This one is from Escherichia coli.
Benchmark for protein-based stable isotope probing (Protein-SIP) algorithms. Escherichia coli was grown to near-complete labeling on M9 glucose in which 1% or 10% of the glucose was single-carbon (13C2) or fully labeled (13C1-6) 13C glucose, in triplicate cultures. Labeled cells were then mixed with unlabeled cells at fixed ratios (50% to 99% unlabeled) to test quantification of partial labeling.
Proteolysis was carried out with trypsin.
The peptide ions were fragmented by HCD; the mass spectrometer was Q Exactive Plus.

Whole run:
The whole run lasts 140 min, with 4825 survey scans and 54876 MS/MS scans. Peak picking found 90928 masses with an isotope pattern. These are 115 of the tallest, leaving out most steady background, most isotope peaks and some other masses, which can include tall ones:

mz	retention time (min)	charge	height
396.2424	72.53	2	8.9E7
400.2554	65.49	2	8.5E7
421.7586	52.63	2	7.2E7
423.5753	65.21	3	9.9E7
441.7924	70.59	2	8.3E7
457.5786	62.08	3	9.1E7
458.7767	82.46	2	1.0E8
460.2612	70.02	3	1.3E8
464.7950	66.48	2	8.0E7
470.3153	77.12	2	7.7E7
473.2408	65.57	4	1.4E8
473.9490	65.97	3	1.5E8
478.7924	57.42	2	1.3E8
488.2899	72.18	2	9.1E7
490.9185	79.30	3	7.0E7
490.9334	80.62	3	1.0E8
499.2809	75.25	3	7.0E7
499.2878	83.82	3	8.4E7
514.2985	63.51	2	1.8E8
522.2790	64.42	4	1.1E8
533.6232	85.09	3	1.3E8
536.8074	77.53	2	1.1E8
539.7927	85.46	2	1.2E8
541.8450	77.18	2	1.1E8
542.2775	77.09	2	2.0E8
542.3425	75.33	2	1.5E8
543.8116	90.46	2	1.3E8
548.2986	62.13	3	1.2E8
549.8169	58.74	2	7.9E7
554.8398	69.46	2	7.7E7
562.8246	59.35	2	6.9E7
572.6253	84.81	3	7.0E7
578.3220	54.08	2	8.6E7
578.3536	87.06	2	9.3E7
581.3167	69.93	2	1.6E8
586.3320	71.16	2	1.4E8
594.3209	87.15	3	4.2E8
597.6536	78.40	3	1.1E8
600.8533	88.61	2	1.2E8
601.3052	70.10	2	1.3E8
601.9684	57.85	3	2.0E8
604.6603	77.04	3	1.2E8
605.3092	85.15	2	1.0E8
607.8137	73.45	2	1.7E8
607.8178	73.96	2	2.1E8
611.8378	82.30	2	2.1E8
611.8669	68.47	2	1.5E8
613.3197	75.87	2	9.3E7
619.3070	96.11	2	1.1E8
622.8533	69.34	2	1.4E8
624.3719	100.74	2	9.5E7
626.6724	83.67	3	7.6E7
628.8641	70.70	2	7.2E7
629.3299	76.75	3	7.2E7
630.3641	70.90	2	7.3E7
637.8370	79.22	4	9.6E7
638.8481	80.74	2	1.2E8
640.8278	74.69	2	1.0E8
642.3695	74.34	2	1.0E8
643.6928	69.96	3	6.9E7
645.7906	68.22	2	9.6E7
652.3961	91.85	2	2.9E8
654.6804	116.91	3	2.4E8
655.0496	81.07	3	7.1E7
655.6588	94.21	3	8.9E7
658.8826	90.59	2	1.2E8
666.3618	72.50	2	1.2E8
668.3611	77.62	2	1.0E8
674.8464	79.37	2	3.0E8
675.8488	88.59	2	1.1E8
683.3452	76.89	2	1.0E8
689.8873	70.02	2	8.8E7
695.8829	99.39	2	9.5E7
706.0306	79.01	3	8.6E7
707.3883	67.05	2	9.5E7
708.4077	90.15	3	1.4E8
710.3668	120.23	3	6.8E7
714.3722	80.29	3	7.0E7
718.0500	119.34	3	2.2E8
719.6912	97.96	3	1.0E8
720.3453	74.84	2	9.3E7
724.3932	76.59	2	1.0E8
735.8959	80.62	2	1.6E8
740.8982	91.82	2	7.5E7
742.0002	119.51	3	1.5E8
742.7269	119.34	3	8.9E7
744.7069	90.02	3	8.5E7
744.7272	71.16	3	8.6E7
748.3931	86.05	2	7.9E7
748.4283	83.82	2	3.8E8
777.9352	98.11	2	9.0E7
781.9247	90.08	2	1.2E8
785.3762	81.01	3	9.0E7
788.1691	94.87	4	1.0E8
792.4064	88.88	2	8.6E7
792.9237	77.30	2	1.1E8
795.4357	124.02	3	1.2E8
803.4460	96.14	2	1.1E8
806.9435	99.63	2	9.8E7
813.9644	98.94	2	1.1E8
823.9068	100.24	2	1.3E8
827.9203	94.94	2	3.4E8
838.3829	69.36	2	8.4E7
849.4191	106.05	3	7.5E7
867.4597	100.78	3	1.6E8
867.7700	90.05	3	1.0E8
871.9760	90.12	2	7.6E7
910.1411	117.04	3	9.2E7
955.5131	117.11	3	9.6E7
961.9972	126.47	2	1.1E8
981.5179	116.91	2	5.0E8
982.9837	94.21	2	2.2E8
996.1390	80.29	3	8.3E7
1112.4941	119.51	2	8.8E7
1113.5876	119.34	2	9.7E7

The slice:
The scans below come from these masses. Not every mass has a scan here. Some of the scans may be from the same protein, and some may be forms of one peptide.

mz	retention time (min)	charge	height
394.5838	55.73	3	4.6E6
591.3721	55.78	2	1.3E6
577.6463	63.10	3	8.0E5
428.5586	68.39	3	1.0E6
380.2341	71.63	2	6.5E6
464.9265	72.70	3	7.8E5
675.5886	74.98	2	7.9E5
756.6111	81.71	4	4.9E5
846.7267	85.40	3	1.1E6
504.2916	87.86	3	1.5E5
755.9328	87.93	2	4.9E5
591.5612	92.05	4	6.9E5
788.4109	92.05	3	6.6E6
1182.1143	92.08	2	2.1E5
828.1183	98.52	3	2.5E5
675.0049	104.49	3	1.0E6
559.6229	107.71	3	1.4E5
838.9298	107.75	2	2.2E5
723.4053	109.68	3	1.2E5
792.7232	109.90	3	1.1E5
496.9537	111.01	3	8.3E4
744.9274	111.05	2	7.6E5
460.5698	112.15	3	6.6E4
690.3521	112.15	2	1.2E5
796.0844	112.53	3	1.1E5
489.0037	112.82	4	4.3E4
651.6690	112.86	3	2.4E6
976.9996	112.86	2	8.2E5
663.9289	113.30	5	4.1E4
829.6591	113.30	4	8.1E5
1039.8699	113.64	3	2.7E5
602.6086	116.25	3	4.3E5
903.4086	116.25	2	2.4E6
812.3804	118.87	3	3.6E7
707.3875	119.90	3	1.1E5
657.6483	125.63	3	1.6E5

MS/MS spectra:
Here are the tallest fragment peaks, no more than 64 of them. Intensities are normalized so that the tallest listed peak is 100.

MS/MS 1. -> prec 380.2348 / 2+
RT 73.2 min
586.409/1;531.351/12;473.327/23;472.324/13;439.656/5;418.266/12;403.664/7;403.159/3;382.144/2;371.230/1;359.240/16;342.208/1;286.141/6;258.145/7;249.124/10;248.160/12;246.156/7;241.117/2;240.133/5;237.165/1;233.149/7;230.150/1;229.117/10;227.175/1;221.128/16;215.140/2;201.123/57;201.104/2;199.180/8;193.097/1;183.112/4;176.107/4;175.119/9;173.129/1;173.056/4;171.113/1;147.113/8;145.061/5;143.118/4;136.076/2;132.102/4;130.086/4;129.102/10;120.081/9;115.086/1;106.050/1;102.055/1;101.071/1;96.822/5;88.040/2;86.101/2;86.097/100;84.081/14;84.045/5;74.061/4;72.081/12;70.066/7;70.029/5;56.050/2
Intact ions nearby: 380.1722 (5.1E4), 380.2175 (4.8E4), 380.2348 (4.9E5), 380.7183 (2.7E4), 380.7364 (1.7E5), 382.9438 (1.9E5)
Rank 1: DLLGITK
Chance of being right: 60%
Also possible: none found
Assigned peaks:
y1	147.11
y2	248.16
y4	418.27
y5	531.35
b2	229.12
y1-18	129.10
y1-17	130.09
y2-18	230.15
a1	88.04
a2	201.12
prec-18(2+)	371.23
int(LG-28)	143.12
int(LG)	171.11
int(LL-28)	199.18
int(IT)	215.14
int(LL)	227.18
T immonium	74.06
K-17 immonium	84.08
L/I immonium	86.10

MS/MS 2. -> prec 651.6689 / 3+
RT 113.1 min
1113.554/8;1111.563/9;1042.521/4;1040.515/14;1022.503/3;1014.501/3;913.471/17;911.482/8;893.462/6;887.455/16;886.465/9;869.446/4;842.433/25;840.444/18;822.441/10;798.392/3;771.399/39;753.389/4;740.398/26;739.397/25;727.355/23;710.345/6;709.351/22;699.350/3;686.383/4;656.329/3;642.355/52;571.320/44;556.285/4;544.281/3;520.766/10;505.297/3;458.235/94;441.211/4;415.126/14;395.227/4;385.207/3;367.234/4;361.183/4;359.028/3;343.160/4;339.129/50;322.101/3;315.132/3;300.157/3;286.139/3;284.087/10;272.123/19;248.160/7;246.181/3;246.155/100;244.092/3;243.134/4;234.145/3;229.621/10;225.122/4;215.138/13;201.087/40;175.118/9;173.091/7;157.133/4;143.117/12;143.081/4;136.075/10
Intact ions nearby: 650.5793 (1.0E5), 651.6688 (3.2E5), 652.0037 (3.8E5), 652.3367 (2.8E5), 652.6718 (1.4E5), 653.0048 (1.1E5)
Rank 1: ELGLDQAIAEAAEAIPDAR
Chance of being right: 99%
Also possible: none found
Assigned peaks:
y1	175.12
y2	246.16
y3	361.18
y4	458.24
y4(2+)	229.62
y5	571.32
y6	642.36
y7	771.40
y8	842.43
y9	913.47
y10	1042.52
y11	1113.55
b2	243.13
b3	300.16
b6	656.33
b7	727.36
b8	840.44
b9	911.48
b10	1040.52
b11	1111.56
y4-17	441.21
y7-18	753.39
b2-18	225.12
b4-18	395.23
b7-18	709.35
b8-18	822.44
b9-18	893.46
b10-18	1022.50
a2	215.14
int(AA)	143.08
int(AE-28)	173.09
int(AE)	201.09
int(DQ)	244.09
int(AEA)	272.12
int(GLD)	286.14
int(DQA)	315.13
int(AEAA)	343.16
int(AIAE)	385.21

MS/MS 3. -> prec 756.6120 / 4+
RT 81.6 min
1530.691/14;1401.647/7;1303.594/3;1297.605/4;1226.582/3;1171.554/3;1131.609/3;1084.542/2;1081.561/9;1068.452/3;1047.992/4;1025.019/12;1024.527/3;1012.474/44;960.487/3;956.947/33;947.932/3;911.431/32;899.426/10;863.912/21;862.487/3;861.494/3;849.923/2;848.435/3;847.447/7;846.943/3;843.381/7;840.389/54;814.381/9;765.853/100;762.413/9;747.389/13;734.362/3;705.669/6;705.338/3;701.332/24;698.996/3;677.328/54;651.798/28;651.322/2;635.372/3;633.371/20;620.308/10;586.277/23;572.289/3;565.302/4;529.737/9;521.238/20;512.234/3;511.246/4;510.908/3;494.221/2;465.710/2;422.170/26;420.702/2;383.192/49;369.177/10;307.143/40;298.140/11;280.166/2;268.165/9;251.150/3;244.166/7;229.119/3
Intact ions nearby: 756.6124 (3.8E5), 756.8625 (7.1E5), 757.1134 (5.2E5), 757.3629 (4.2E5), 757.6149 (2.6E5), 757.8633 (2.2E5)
Rank 1: RFDETGHSQIMVEPVADVTAYGVVDC[Carbamidomethyl]K
Chance of being right: 99%
Also possible: none found
Assigned peaks:
y2	307.14
y3	422.17
y4	521.24
y5	620.31
y6	677.33
y7	840.39
y7(2+)	420.70
y8	911.43
y9	1012.47
y11	1226.58
y12	1297.61
b7	843.38
b8(2+)	465.71
b9(2+)	529.74
b10	1171.55
b10(2+)	586.28
b11(2+)	651.80
b12	1401.65
b12(2+)	701.33
b13	1530.69
b13(2+)	765.85
b13(3+)	510.91
b14(2+)	814.38
b15(2+)	863.91
b16(2+)	899.43
b17(2+)	956.95
b17-18(2+)	947.93
b19-18(2+)	1047.99
int(VE)	229.12
int(PVA)	268.17
int(PVAD)	383.19
b13(3+) M+1	511.25

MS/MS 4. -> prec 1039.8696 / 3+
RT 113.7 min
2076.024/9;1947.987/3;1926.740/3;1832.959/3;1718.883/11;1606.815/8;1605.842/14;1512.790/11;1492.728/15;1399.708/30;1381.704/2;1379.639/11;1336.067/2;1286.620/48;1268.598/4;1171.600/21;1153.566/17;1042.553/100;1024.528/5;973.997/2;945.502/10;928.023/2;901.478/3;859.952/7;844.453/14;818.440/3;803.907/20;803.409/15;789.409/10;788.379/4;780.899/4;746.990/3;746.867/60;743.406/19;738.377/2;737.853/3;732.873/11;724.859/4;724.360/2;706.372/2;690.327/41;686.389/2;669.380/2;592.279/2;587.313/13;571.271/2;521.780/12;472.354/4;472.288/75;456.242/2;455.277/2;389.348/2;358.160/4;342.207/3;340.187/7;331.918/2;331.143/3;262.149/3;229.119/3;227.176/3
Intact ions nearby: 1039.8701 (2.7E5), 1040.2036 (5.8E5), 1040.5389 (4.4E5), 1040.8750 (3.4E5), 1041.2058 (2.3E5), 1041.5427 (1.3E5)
Rank 1: LGLC[Carbamidomethyl]C[Carbamidomethyl]ALIHDPELLILDEPTTGVDPLSR
Chance of being right: 98%
Also possible: none found
Assigned peaks:
y2	262.15
y4	472.29
y5	587.31
y6	686.39
y7	743.41
y8	844.45
y9	945.50
y10	1042.55
y10(2+)	521.78
y11	1171.60
y12	1286.62
y13	1399.71
y14	1512.79
b7	788.38
b12	1379.64
b12(2+)	690.33
b13	1492.73
b13(2+)	746.87
b14(2+)	803.41
b15	1718.88
b15(2+)	859.95
b17(2+)	974.00
y12-18	1268.60
y13-18	1381.70
b13-18(2+)	737.85
int(LI)	227.18
int(LD)	229.12
int(GLC[Carbamidomethyl])	331.14
int(PEL)	340.19
int(LDE)	358.16
int(PTTGV)	456.24
int(PTTGVD)	571.27
b14(2+) M+1	803.91

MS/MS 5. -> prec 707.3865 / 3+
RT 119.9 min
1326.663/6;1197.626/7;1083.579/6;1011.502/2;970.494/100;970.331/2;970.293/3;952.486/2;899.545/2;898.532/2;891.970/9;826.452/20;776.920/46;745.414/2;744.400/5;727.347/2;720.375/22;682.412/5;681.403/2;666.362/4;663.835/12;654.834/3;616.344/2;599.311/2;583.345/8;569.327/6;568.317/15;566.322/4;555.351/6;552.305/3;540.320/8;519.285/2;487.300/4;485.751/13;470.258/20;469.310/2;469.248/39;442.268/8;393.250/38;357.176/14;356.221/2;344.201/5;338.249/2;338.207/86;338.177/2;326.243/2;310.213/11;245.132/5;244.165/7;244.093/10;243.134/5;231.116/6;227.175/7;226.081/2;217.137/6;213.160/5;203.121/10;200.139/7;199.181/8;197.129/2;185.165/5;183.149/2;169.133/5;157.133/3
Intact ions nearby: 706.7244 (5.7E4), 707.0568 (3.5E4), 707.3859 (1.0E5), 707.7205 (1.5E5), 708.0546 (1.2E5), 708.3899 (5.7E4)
Rank 1: [Gln->pyro-Glu]-QLLMVLLENIPEQESRPK
Chance of being right: 99%
Also possible: none found
Assigned peaks:
y2	244.17
y4	487.30
y5	616.34
y6	744.40
y8	970.49
y8(2+)	485.75
y9	1083.58
y10	1197.63
y10(2+)	599.31
y11	1326.66
y11(2+)	663.84
y12(2+)	720.38
y13(2+)	776.92
y14(2+)	826.45
y15(2+)	891.97
b3	338.21
b4	469.25
b5	568.32
b6	681.40
y8-18	952.49
y11-18(2+)	654.83
a2	197.13
a3	310.21
a5	540.32
int(VL-28)	185.17
int(LL-28)	199.18
int(MV-28)	203.12
int(VL)	213.16
int(LM-28)	217.14
int(EN-18)	226.08
int(LL)	227.18
int(MV)	231.12
int(LE)	243.13
int(EN)	244.09
int(LM)	245.13
int(VLL)	326.24
int(LMV)	344.20
int(LLE)	356.22
int(LEN)	357.18
int(LLEN)	470.26

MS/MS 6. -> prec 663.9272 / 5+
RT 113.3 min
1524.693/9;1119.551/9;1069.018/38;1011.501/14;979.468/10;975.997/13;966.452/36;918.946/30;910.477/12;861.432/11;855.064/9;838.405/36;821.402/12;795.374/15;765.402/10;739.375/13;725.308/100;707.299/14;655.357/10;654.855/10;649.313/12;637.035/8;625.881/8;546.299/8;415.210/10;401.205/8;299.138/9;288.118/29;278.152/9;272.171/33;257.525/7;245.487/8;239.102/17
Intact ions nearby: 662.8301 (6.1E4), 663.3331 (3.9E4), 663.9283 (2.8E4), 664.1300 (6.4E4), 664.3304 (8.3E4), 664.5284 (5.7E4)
Rank 1: TPPGAGDEIQLTDAIDMLIEKETVEAYHMK
Chance of being right: 90%
Also possible: none found
Assigned peaks:
y2	278.15
y3	415.21
y5	649.31
y12(2+)	739.38
y14(2+)	861.43
y15(2+)	918.95
b8	725.31
b10	966.45
b8-18	707.30
int(TDA)	288.12
int(LTDA)	401.21

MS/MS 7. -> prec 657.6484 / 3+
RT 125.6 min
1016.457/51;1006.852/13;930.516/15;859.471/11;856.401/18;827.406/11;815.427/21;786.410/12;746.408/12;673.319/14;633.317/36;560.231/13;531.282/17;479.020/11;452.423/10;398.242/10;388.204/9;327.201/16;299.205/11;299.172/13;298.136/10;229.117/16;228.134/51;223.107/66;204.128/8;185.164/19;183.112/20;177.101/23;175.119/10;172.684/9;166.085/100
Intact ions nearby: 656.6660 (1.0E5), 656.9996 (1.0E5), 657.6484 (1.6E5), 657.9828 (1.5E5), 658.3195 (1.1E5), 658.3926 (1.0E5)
Rank 1: AGVVASQDQVDDLLDSLGF with a sodium ion in place of a proton (+21.982 Da) (unlocalised)
Chance of being right: 90%
Also possible: none found
Assigned peaks:
y1	166.09
y2	223.11
y5	560.23
y6	673.32
y7	786.41
y9	1016.46
b3	228.13
b4	327.20
b5	398.24
b9	856.40
a4	299.21
int(DL)	229.12

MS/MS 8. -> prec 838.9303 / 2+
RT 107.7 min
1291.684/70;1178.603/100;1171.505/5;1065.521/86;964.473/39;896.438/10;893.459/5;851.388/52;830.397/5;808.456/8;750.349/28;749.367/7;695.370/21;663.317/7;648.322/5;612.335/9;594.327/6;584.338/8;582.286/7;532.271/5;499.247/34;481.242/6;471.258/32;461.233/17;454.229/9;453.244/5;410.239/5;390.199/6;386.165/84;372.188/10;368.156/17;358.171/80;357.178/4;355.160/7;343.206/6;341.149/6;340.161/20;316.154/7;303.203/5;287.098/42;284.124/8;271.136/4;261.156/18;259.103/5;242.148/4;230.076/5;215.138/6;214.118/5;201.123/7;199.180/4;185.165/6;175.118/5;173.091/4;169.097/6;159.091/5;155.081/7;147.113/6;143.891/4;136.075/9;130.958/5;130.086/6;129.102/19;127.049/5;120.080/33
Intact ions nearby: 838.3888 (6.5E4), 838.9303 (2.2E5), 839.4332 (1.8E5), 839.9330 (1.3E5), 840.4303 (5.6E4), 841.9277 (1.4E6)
Rank 1: N[Deamidated]GGGVILTITSMAAENK
Chance of being right: 99%
Also possible: none found
Assigned peaks:
y1	147.11
y2	261.16
y3	390.20
y4	461.23
y5	532.27
y6	663.32
y7	750.35
y8	851.39
y9	964.47
y10	1065.52
y11	1178.60
y12	1291.68
b3	230.08
b4	287.10
b5	386.17
b6	499.25
b7	612.34
y1-18	129.10
y1-17	130.09
y3-18	372.19
b5-18	368.16
b6-18	481.24
b7-18	594.33
b8-18	695.37
b9-18	808.46
a4	259.10
a5	358.17
a6	471.26
a7	584.34
int(GGV)	214.12
int(LT)	215.14

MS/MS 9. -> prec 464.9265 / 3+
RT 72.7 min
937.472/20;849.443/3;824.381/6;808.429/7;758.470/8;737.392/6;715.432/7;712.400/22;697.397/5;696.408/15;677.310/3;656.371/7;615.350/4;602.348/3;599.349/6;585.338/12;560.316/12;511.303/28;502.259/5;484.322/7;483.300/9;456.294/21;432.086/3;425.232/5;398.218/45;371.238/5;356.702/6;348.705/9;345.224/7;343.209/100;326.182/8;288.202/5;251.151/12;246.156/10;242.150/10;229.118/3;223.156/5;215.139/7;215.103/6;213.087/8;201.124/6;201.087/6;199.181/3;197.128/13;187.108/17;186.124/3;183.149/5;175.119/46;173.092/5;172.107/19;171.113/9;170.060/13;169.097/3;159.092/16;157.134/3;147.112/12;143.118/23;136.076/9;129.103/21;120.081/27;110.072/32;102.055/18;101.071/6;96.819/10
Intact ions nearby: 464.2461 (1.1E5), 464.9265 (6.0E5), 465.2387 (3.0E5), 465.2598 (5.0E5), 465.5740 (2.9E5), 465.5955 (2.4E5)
Rank 1: LFHIPEAEIPAR
Chance of being right: 99%
Also possible: none found
Assigned peaks:
y1	175.12
y2	246.16
y3	343.21
y3(2+)	172.11
y4	456.29
y5	585.34
y6	656.37
b3	398.22
b4	511.30
b6	737.39
b7	808.43
b8	937.47
y3-17	326.18
int(PA)	169.10
int(EA-28)	173.09
int(EA)	201.09
int(HI-28)	223.16
int(HI)	251.15
E immonium	102.06
H immonium	110.07
F immonium	120.08

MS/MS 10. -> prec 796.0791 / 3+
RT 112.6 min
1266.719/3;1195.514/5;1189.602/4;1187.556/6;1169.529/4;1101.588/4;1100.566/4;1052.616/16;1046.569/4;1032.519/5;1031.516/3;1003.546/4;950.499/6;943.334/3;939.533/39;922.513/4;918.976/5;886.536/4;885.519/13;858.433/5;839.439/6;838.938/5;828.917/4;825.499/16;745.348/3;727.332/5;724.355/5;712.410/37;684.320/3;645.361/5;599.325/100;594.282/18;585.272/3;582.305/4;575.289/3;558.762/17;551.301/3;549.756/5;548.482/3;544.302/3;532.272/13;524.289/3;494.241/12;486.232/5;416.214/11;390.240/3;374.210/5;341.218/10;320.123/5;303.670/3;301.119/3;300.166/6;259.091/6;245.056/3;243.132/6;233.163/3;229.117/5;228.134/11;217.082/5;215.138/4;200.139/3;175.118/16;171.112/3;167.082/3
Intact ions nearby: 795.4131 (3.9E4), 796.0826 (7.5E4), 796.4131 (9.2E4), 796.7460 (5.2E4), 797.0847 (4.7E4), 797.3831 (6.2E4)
Rank 1: QQTQSATLEEAFINLLPQAQR
Chance of being right: 90%
Also possible: none found
Assigned peaks:
y1	175.12
y3	374.21
y5	599.33
y5(2+)	300.17
y6	712.41
y7	825.50
y8	939.53
y9	1052.62
b4	486.23
b7	745.35
b8	858.43
b11	1187.56
y5-17	582.31
y8-17	922.51
b7-18	727.33
b11-18	1169.53
int(IN-28)	200.14
int(TL)	215.14
int(IN)	228.13
int(LE)	243.13
int(EE)	259.09
int(INL)	341.22

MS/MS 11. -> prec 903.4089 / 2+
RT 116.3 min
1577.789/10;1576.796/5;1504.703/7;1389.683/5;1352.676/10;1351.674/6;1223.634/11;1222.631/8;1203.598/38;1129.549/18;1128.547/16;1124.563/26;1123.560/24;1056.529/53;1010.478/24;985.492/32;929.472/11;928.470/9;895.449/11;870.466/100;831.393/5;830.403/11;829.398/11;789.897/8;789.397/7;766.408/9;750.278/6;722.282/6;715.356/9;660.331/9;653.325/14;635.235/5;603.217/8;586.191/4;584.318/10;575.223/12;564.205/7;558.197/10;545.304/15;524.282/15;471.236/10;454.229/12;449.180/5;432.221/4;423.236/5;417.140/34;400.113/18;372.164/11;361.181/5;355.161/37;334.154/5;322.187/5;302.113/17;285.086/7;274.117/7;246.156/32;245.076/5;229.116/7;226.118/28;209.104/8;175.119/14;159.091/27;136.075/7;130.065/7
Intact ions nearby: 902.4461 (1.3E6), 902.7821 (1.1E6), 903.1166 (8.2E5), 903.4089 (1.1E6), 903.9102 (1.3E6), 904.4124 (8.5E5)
Rank 1: WDDWFADPIDLADAR
Chance of being right: 99%
Also possible: none found
Assigned peaks:
y1	175.12
y2	246.16
y3	361.18
y4	432.22
y5	545.30
y6	660.33
y8	870.47
y9	985.49
y10	1056.53
y11	1203.60
y12	1389.68
y13	1504.70
b2	302.11
b3	417.14
b4	603.22
a2	274.12
a4	575.22
int(ID)	229.12
int(WF)	334.15
int(DWF)	449.18
int(DDWF)	564.21
W immonium	159.09

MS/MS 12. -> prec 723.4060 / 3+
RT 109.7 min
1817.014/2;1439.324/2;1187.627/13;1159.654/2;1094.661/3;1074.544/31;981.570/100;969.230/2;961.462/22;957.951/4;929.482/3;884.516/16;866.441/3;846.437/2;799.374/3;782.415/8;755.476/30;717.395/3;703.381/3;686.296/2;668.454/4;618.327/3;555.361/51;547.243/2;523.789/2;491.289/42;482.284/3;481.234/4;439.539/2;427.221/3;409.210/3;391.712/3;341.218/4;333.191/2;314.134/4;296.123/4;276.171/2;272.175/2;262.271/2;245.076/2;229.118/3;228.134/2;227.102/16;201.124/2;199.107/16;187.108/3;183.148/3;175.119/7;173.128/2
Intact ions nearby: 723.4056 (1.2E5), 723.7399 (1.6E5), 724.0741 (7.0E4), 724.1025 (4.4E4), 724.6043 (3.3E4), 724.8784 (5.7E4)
Rank 1: FKLNDVEDILPESLPLGIR
Chance of being right: 99%
Also possible: none found
Assigned peaks:
y1	175.12
y5	555.36
y6	668.45
y7	755.48
y8	884.52
y9	981.57
y9(2+)	491.29
y10	1094.66
b2	276.17
b5	618.33
b6	717.40
b7	846.44
b8	961.46
b8(2+)	481.23
b9	1074.54
b10	1187.63
y9-18(2+)	482.28
int(SL-28)	173.13
int(PE-28)	199.11
int(SL)	201.12
int(PE)	227.10
int(LN)	228.13
int(VE)	229.12
int(ED)	245.08
int(PES-18)	296.12
int(PES)	314.13
int(LPES)	427.22

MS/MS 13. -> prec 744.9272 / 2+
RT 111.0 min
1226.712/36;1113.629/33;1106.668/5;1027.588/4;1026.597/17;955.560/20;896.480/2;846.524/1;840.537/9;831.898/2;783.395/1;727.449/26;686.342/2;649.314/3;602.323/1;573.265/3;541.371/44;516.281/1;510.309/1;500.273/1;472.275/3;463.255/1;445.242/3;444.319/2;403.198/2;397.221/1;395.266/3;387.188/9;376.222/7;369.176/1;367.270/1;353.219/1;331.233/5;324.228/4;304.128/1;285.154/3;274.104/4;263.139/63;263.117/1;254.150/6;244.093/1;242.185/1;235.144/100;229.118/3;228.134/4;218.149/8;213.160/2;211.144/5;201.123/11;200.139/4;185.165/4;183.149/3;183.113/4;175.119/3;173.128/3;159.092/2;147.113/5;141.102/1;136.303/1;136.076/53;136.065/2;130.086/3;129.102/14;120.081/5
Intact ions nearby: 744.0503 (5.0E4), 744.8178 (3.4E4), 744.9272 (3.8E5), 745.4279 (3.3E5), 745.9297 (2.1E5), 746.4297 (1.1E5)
Rank 1: YVLSADIWPLLAK
Chance of being right: 99%
Also possible: none found
Assigned peaks:
y1	147.11
y2	218.15
y3	331.23
y4	444.32
y5	541.37
y6	727.45
y7	840.54
y8	955.56
y9	1026.60
y10	1113.63
y11	1226.71
b2	263.14
b3	376.22
b4	463.26
b6	649.31
y1-18	129.10
y1-17	130.09
y2-18	200.14
y2-17	201.12
b4-18	445.24
b5-18	516.28
a2	235.14
int(PL-28)	183.15
int(VL-28)	185.17
int(PL)	211.14
int(VL)	213.16
int(DI)	229.12
int(SAD)	274.10
int(PLL)	324.23
int(LSAD)	387.19
int(PLLA)	395.27
int(IWP)	397.22
int(IWPL)	510.31
Y immonium	136.08
W immonium	159.09

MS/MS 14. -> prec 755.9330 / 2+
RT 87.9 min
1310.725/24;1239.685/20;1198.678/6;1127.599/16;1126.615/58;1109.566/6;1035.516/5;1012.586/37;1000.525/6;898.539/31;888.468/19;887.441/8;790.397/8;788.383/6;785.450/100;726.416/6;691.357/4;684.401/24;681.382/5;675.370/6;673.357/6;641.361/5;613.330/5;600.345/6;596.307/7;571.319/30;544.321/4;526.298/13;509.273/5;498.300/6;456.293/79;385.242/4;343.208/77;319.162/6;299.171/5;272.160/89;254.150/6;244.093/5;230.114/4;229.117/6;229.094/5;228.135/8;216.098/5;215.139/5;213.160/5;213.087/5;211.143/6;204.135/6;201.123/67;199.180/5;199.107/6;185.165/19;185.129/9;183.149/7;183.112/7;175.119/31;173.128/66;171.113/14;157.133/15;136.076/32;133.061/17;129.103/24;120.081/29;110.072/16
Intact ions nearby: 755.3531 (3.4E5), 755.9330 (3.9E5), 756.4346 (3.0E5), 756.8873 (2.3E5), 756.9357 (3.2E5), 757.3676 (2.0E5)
Rank 1: TVALNNITLDIPAR
Chance of being right: 99%
Also possible: none found
Assigned peaks:
y1	175.12
y3	343.21
y4	456.29
y5	571.32
y6	684.40
y7	785.45
y8	898.54
y9	1012.59
y10	1126.62
y11	1239.69
y12	1310.73
b2	201.12
b3	272.16
b4	385.24
b6	613.33
b7	726.42
b2-18	183.11
b3-18	254.15
b6-17	596.31
a2	173.13
int(AL-28)	157.13
int(VA)	171.11
int(IP-28)	183.15
int(AL)	185.13
int(IP)	211.14
int(IT)	215.14
int(LN)	228.14
int(NN)	229.09
int(LD)	229.12
int(ALN)	299.17

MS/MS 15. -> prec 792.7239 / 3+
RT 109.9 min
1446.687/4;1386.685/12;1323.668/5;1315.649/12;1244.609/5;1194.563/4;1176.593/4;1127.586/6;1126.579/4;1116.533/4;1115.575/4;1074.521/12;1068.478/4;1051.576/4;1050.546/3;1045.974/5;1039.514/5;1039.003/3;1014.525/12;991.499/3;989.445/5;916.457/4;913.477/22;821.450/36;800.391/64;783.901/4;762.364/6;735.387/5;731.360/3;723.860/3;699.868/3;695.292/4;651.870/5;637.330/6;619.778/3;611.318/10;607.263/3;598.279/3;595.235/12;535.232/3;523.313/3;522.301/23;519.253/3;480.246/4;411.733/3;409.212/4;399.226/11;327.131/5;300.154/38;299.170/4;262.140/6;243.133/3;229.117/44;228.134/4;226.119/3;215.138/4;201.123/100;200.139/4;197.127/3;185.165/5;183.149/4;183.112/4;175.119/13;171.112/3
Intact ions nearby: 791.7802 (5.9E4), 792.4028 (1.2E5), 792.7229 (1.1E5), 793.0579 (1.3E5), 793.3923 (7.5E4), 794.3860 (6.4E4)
Rank 1: DIAVQYYHAAETTIYDYIAR
Chance of being right: 99%
Also possible: none found
Assigned peaks:
y1	175.12
y4	522.30
y5	637.33
y6	800.39
y7	913.48
y8	1014.53
y9	1115.58
y10	1244.61
y11	1315.65
y12	1386.69
y17(2+)	1039.00
y18(2+)	1074.52
b2	229.12
b3	300.15
b4	399.23
a2	201.12
int(AV)	171.11
int(TI-18)	197.13
int(VQ-28)	200.14
int(TI)	215.14
int(VQ)	228.13
int(AVQ)	299.17
int(YY)	327.13
int(YYHA)	535.23
y17(2+) M+1	1039.51

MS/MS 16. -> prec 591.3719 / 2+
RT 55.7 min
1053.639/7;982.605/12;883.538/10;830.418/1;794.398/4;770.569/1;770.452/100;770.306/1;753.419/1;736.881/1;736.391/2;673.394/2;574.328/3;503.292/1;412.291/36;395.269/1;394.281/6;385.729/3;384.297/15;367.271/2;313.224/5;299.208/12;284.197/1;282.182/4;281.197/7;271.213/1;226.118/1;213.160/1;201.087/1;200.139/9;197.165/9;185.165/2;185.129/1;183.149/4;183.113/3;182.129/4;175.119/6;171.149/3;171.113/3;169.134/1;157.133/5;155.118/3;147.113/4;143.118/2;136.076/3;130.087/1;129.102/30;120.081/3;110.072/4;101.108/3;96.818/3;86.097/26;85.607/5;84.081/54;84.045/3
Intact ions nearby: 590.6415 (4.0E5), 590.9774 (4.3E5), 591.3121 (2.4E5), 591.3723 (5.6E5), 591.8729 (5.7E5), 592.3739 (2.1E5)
Rank 1: KAVIPVAGLGTR
Chance of being right: 99%
Also possible: none found
Assigned peaks:
y1	175.12
y5	503.29
y6	574.33
y7	673.39
y8	770.45
y8(2+)	385.73
y9	883.54
y10	982.61
y11	1053.64
b2	200.14
b3	299.21
b4	412.29
y8-17	753.42
b2-18	182.13
b2-17	183.11
b3-18	281.20
b3-17	282.18
b4-18	394.28
b4-17	395.27
a1	101.11
a3	271.21
a4	384.30
int(AV-28)	143.12
int(AV)	171.11
int(VI-28)	185.17
int(VI)	213.16
int(AVI)	284.20
K-17 immonium	84.08
L/I immonium	86.10

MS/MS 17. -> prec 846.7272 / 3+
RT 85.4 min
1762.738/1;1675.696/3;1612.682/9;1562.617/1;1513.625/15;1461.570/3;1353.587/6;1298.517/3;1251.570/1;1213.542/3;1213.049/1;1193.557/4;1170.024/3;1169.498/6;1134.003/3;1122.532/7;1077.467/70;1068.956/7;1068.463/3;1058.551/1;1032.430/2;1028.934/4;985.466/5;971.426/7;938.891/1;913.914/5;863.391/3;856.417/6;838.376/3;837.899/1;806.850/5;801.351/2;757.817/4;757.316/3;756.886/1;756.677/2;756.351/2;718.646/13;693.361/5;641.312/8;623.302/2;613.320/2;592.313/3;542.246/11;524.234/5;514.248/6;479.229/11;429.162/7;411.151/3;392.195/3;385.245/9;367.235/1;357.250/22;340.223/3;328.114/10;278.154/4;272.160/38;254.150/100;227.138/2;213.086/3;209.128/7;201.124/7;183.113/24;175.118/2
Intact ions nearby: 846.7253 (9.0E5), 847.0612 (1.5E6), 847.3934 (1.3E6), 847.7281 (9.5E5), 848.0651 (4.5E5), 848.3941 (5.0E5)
Rank 1: LSALPDDTLVC[Carbamidomethyl]C[Carbamidomethyl]AHEYTLSNMK
Chance of being right: 99%
Also possible: none found
Assigned peaks:
y2	278.15
y3	392.20
y4	479.23
y5	592.31
y6	693.36
y7	856.42
y8	985.47
y9	1122.53
y10	1193.56
y11	1353.59
y12	1513.63
y12(2+)	757.32
y13	1612.68
y13(2+)	806.85
y14(2+)	863.39
y15(2+)	913.91
y16(2+)	971.43
y17(2+)	1028.93
y18(2+)	1077.47
y19(2+)	1134.00
y21(2+)	1213.05
b2	201.12
b3	272.16
b4	385.25
y18-18(2+)	1068.46
y18-17(2+)	1068.96
b2-18	183.11
b3-18	254.15
b4-18	367.24
a4	357.25
int(PD)	213.09
int(PDD)	328.11
int(PDDT)	429.16
int(PDDTL)	542.25
int(PDDTLV)	641.31
y12(2+) M+1	757.82
y21(2+) M+1	1213.54

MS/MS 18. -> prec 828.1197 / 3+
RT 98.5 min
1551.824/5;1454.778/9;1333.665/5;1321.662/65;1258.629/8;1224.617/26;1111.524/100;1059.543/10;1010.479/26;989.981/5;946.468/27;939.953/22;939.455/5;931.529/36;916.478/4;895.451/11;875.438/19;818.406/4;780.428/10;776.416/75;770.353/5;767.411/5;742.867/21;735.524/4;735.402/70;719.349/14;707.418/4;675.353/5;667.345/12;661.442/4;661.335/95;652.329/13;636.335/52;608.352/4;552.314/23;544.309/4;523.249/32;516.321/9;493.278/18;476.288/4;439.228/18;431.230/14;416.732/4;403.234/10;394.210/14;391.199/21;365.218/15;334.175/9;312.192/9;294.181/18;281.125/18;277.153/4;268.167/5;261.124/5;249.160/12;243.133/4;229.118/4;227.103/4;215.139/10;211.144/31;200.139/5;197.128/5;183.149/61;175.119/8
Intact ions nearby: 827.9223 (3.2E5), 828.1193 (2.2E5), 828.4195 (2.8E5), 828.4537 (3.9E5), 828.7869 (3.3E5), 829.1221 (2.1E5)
Rank 1: [Acetyl]-THLELVPVPPVAQLAGVSQHYGK
Chance of being right: 99%
Also possible: none found
Assigned peaks:
y6	719.35
y7	818.41
y8	875.44
y9	946.47
y10	1059.54
y14	1454.78
y15	1551.82
y15(2+)	776.42
y22(3+)	780.43
b2	281.13
b3	394.21
b4	523.25
b5	636.34
b6	735.40
b7(2+)	416.73
b8	931.53
y15-18(2+)	767.41
int(PVA)	268.17
int(PVP)	294.18
int(PPVA)	365.22
int(HLEL)	493.28

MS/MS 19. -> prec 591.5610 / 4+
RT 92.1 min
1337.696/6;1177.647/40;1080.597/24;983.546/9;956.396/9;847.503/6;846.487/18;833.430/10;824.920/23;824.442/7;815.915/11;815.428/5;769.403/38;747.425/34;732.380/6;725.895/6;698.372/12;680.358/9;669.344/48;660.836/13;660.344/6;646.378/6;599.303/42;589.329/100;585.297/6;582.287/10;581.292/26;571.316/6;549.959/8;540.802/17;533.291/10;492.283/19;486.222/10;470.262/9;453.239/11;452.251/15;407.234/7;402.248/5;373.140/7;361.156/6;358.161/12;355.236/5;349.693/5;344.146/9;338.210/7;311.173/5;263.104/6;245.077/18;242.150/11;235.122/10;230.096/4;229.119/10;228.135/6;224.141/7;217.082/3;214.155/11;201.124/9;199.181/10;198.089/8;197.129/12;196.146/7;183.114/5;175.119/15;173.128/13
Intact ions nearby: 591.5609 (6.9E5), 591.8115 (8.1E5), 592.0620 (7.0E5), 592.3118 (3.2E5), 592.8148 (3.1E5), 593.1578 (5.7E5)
Rank 1: QLLDEVQSIC[Carbamidomethyl]PPHVTIMQVR
Chance of being right: 99%
Also possible: none found
Assigned peaks:
y1	175.12
y3	402.25
y4	533.29
y5	646.38
y6	747.43
y7	846.49
y8	983.55
y8(2+)	492.28
y9	1080.60
y9(2+)	540.80
y10	1177.65
y10(2+)	589.33
y11	1337.70
y11(2+)	669.34
y12(2+)	725.90
y13(2+)	769.40
y14(2+)	833.43
b2	242.15
b3	355.24
b4	470.26
b5	599.30
b6	698.37
y11-18(2+)	660.34
y11-17(2+)	660.84
y14-17(2+)	824.92
b2-18	224.14
b3-17	338.21
b4-18	452.25
b4-17	453.24
b5-18	581.29
b5-17	582.29
b6-18	680.36
a2	214.16
int(SI-28)	173.13
int(SI-18)	183.11
int(SI)	201.12
int(DE-28)	217.08
int(VQ)	228.14
int(LD)	229.12
int(DE)	245.08
int(DEV)	344.15
int(LDE)	358.16
int(SIC[Carbamidomethyl])	361.16

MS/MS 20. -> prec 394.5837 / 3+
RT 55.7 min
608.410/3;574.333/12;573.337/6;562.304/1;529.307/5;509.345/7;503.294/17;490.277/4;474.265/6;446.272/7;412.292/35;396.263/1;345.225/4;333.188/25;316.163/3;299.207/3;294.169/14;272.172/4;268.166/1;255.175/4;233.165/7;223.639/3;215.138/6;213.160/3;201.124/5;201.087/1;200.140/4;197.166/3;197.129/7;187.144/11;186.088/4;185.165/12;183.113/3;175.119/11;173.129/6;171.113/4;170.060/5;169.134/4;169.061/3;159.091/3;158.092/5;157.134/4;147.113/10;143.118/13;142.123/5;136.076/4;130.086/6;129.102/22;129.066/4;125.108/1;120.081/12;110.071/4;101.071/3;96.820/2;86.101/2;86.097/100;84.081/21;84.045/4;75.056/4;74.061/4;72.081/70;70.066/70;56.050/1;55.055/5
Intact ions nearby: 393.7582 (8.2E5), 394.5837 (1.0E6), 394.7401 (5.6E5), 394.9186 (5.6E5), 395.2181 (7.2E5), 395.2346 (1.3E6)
The same neutral mass as scan 16, in a different charge state and at about the same time. Recurring here: scan 16's b2, b3, b4, y1, y5 and y6.
Rank 1: KAVIPVAGLGTR
Chance of being right: 99%
Also possible: none found
Assigned peaks:
y1	175.12
y3	333.19
y4	446.27
y4(2+)	223.64
y5	503.29
y6	574.33
b2	200.14
b3	299.21
b4	412.29
b5	509.35
b5(2+)	255.18
b6	608.41
y1-17	158.09
y3-17	316.16
b2-17	183.11
int(AG-28)	101.07
int(AG)	129.07
int(AV-28)	143.12
int(PV-28)	169.13
int(AV)	171.11
int(VI-28)	185.17
int(PV)	197.13
int(VI)	213.16
int(PVA)	268.17
P immonium	70.07
V immonium	72.08
T immonium	74.06
K-17 immonium	84.08
L/I immonium	86.10

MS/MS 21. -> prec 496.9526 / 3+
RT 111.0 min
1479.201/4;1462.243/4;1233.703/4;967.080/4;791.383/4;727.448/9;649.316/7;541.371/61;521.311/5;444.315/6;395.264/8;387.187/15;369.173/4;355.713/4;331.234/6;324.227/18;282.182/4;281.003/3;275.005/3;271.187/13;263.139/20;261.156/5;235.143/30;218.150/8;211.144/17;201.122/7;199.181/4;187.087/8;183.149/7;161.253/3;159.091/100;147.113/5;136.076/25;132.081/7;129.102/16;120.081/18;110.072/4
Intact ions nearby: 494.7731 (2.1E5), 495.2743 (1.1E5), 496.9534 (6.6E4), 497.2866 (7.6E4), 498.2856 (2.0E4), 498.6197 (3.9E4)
Same neutral mass as scan 13, at another charge and at about the same time. Recurring here: scan 13's b2, b6, y1, y2, y3, y4, y5 and y6.
Rank 1: YVLSADIWPLLAK
Chance of being right: 99%
Also possible: none found
Assigned peaks:
y1	147.11
y2	218.15
y3	331.23
y4	444.32
y5	541.37
y5(2+)	271.19
y6	727.45
b2	263.14
b6	649.32
y1-18	129.10
y2-17	201.12
y6-17(2+)	355.71
a2	235.14
int(PL-28)	183.15
int(PL)	211.14
int(PLL)	324.23
int(LSAD)	387.19
int(PLLA)	395.26
Y immonium	136.08
W immonium	159.09

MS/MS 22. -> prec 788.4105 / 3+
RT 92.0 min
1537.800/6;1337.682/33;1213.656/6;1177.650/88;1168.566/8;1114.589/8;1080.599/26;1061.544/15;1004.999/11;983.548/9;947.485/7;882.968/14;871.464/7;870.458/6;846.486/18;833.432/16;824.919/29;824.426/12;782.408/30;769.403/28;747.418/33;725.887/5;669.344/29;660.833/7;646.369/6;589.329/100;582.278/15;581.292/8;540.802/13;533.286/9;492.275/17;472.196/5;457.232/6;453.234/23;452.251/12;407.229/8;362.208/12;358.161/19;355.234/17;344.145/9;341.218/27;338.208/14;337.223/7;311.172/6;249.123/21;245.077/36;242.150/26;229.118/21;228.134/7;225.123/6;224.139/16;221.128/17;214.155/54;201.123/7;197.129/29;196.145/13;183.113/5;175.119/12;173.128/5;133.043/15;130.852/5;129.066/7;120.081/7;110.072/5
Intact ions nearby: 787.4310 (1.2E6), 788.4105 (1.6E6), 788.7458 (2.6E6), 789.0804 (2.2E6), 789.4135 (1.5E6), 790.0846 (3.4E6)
Same neutral mass as scan 19, in a different charge state and at about the same time. Shared peaks include that scan's y9(2+), y10, y10(2+), y11, y11(2+), y12(2+), y13(2+) and y14(2+).
Rank 1: QLLDEVQSIC[Carbamidomethyl]PPHVTIMQVR
Chance of being right: 99%
Also possible: none found
Assigned peaks:
y1	175.12
y4	533.29
y5	646.37
y6	747.42
y7	846.49
y8	983.55
y8(2+)	492.28
y9	1080.60
y9(2+)	540.80
y10	1177.65
y10(2+)	589.33
y11	1337.68
y11(2+)	669.34
y12(2+)	725.89
y13	1537.80
y13(2+)	769.40
y14(2+)	833.43
y15(2+)	882.97
y16(2+)	947.49
y17(2+)	1005.00
y18(2+)	1061.54
b2	242.15
b3	355.23
y11-17(2+)	660.83
y14-18(2+)	824.43
y14-17(2+)	824.92
b2-18	224.14
b2-17	225.12
b3-18	337.22
b3-17	338.21
b4-18	452.25
b4-17	453.23
b5-18	581.29
b5-17	582.28
b10-18	1168.57
a2	214.16
prec-18(3+)	782.41
int(SI-28)	173.13
int(SI-18)	183.11
int(SI)	201.12
int(VQ)	228.13
int(LD)	229.12
int(DE)	245.08
int(DEV)	344.15
int(LDE)	358.16
int(LDEV)	457.23
H immonium	110.07
C(cam) immonium	133.04

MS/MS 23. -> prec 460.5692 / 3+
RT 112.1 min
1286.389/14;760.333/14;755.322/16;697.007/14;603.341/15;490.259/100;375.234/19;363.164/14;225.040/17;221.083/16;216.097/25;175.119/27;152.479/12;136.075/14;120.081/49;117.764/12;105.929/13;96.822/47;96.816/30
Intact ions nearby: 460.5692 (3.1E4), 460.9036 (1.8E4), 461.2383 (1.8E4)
Rank 1: SQFWDLIDSIR
Chance of being right: 99%
Also possible: none found
Assigned peaks:
y1	175.12
y3	375.23
y4	490.26
y5	603.34
b2	216.10
b3	363.16
b6-17	760.33
F immonium	120.08

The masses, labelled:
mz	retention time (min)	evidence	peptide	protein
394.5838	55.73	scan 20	KAVIPVAGLGTR	galU
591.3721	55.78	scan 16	KAVIPVAGLGTR	galU
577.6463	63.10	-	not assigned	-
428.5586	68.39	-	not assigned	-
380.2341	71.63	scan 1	DLLGITK (uncertain)	rpoC, if the peptide is right
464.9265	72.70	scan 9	LFHIPEAEIPAR	rbbA
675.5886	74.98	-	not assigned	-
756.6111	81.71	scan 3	RFDETGHSQIMVEPVADVTAYGVVDC[Carbamidomethyl]K	galU
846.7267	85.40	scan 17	LSALPDDTLVC[Carbamidomethyl]C[Carbamidomethyl]AHEYTLSNMK	gloB
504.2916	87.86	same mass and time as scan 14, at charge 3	TVALNNITLDIPAR	rbbA
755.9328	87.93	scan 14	TVALNNITLDIPAR	rbbA
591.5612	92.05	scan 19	QLLDEVQSIC[Carbamidomethyl]PPHVTIMQVR	galU
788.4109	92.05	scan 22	QLLDEVQSIC[Carbamidomethyl]PPHVTIMQVR	galU
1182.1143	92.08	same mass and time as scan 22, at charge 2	QLLDEVQSIC[Carbamidomethyl]PPHVTIMQVR	galU
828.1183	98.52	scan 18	[Acetyl]-THLELVPVPPVAQLAGVSQHYGK	rbbA
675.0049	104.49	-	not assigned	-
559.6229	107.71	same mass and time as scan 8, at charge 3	N[Deamidated]GGGVILTITSMAAENK	hdhA
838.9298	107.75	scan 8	N[Deamidated]GGGVILTITSMAAENK	hdhA
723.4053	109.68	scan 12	FKLNDVEDILPESLPLGIR	rbbA
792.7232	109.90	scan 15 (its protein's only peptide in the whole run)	DIAVQYYHAAETTIYDYIAR	bdcR (rests on one peptide)
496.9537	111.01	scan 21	YVLSADIWPLLAK	galU
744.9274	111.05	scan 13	YVLSADIWPLLAK	galU
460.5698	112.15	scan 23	SQFWDLIDSIR	rbbA
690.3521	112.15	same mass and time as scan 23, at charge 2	SQFWDLIDSIR	rbbA
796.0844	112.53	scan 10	QQTQSATLEEAFINLLPQAQR	rbbA
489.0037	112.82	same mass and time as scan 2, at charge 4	ELGLDQAIAEAAEAIPDAR	cheZ
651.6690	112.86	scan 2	ELGLDQAIAEAAEAIPDAR	cheZ
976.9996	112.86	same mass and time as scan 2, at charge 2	ELGLDQAIAEAAEAIPDAR	cheZ
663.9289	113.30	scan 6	TPPGAGDEIQLTDAIDMLIEKETVEAYHMK	galU
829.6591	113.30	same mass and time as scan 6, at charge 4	TPPGAGDEIQLTDAIDMLIEKETVEAYHMK	galU
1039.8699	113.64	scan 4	LGLC[Carbamidomethyl]C[Carbamidomethyl]ALIHDPELLILDEPTTGVDPLSR	rbbA
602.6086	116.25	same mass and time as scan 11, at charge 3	WDDWFADPIDLADAR	cheZ
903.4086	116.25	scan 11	WDDWFADPIDLADAR	cheZ
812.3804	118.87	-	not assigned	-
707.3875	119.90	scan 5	[Gln->pyro-Glu]-QLLMVLLENIPEQESRPK	cheZ
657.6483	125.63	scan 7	AGVVASQDQVDDLLDSLGF with a sodium ion in place of a proton (+21.982 Da) (unlocalised)	cheZ

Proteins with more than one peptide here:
- Scans 2, 5, 7 and 11: 4 peptides of Protein phosphatase CheZ (cheZ, Q8XCG0). These scans cover residues 34-52, 94-108, 162-179 and 196-214 of its 214 residues.
- Scans 3, 6, 13, 16, 19, 20, 21 and 22: 5 peptides of UTP--glucose-1-phosphate uridylyltransferase (galU, P0AEP5). These scans cover residues 10-21, 89-108, 158-184 and 218-260 of its 302 residues.
- Scans 4, 9, 10, 12, 14, 18 and 23: 7 peptides of Ribosome-associated ATPase (rbbA, P37624). These scans cover residues 2-38, 156-194, 237-257, 376-387 and 395-413 of its 911 residues.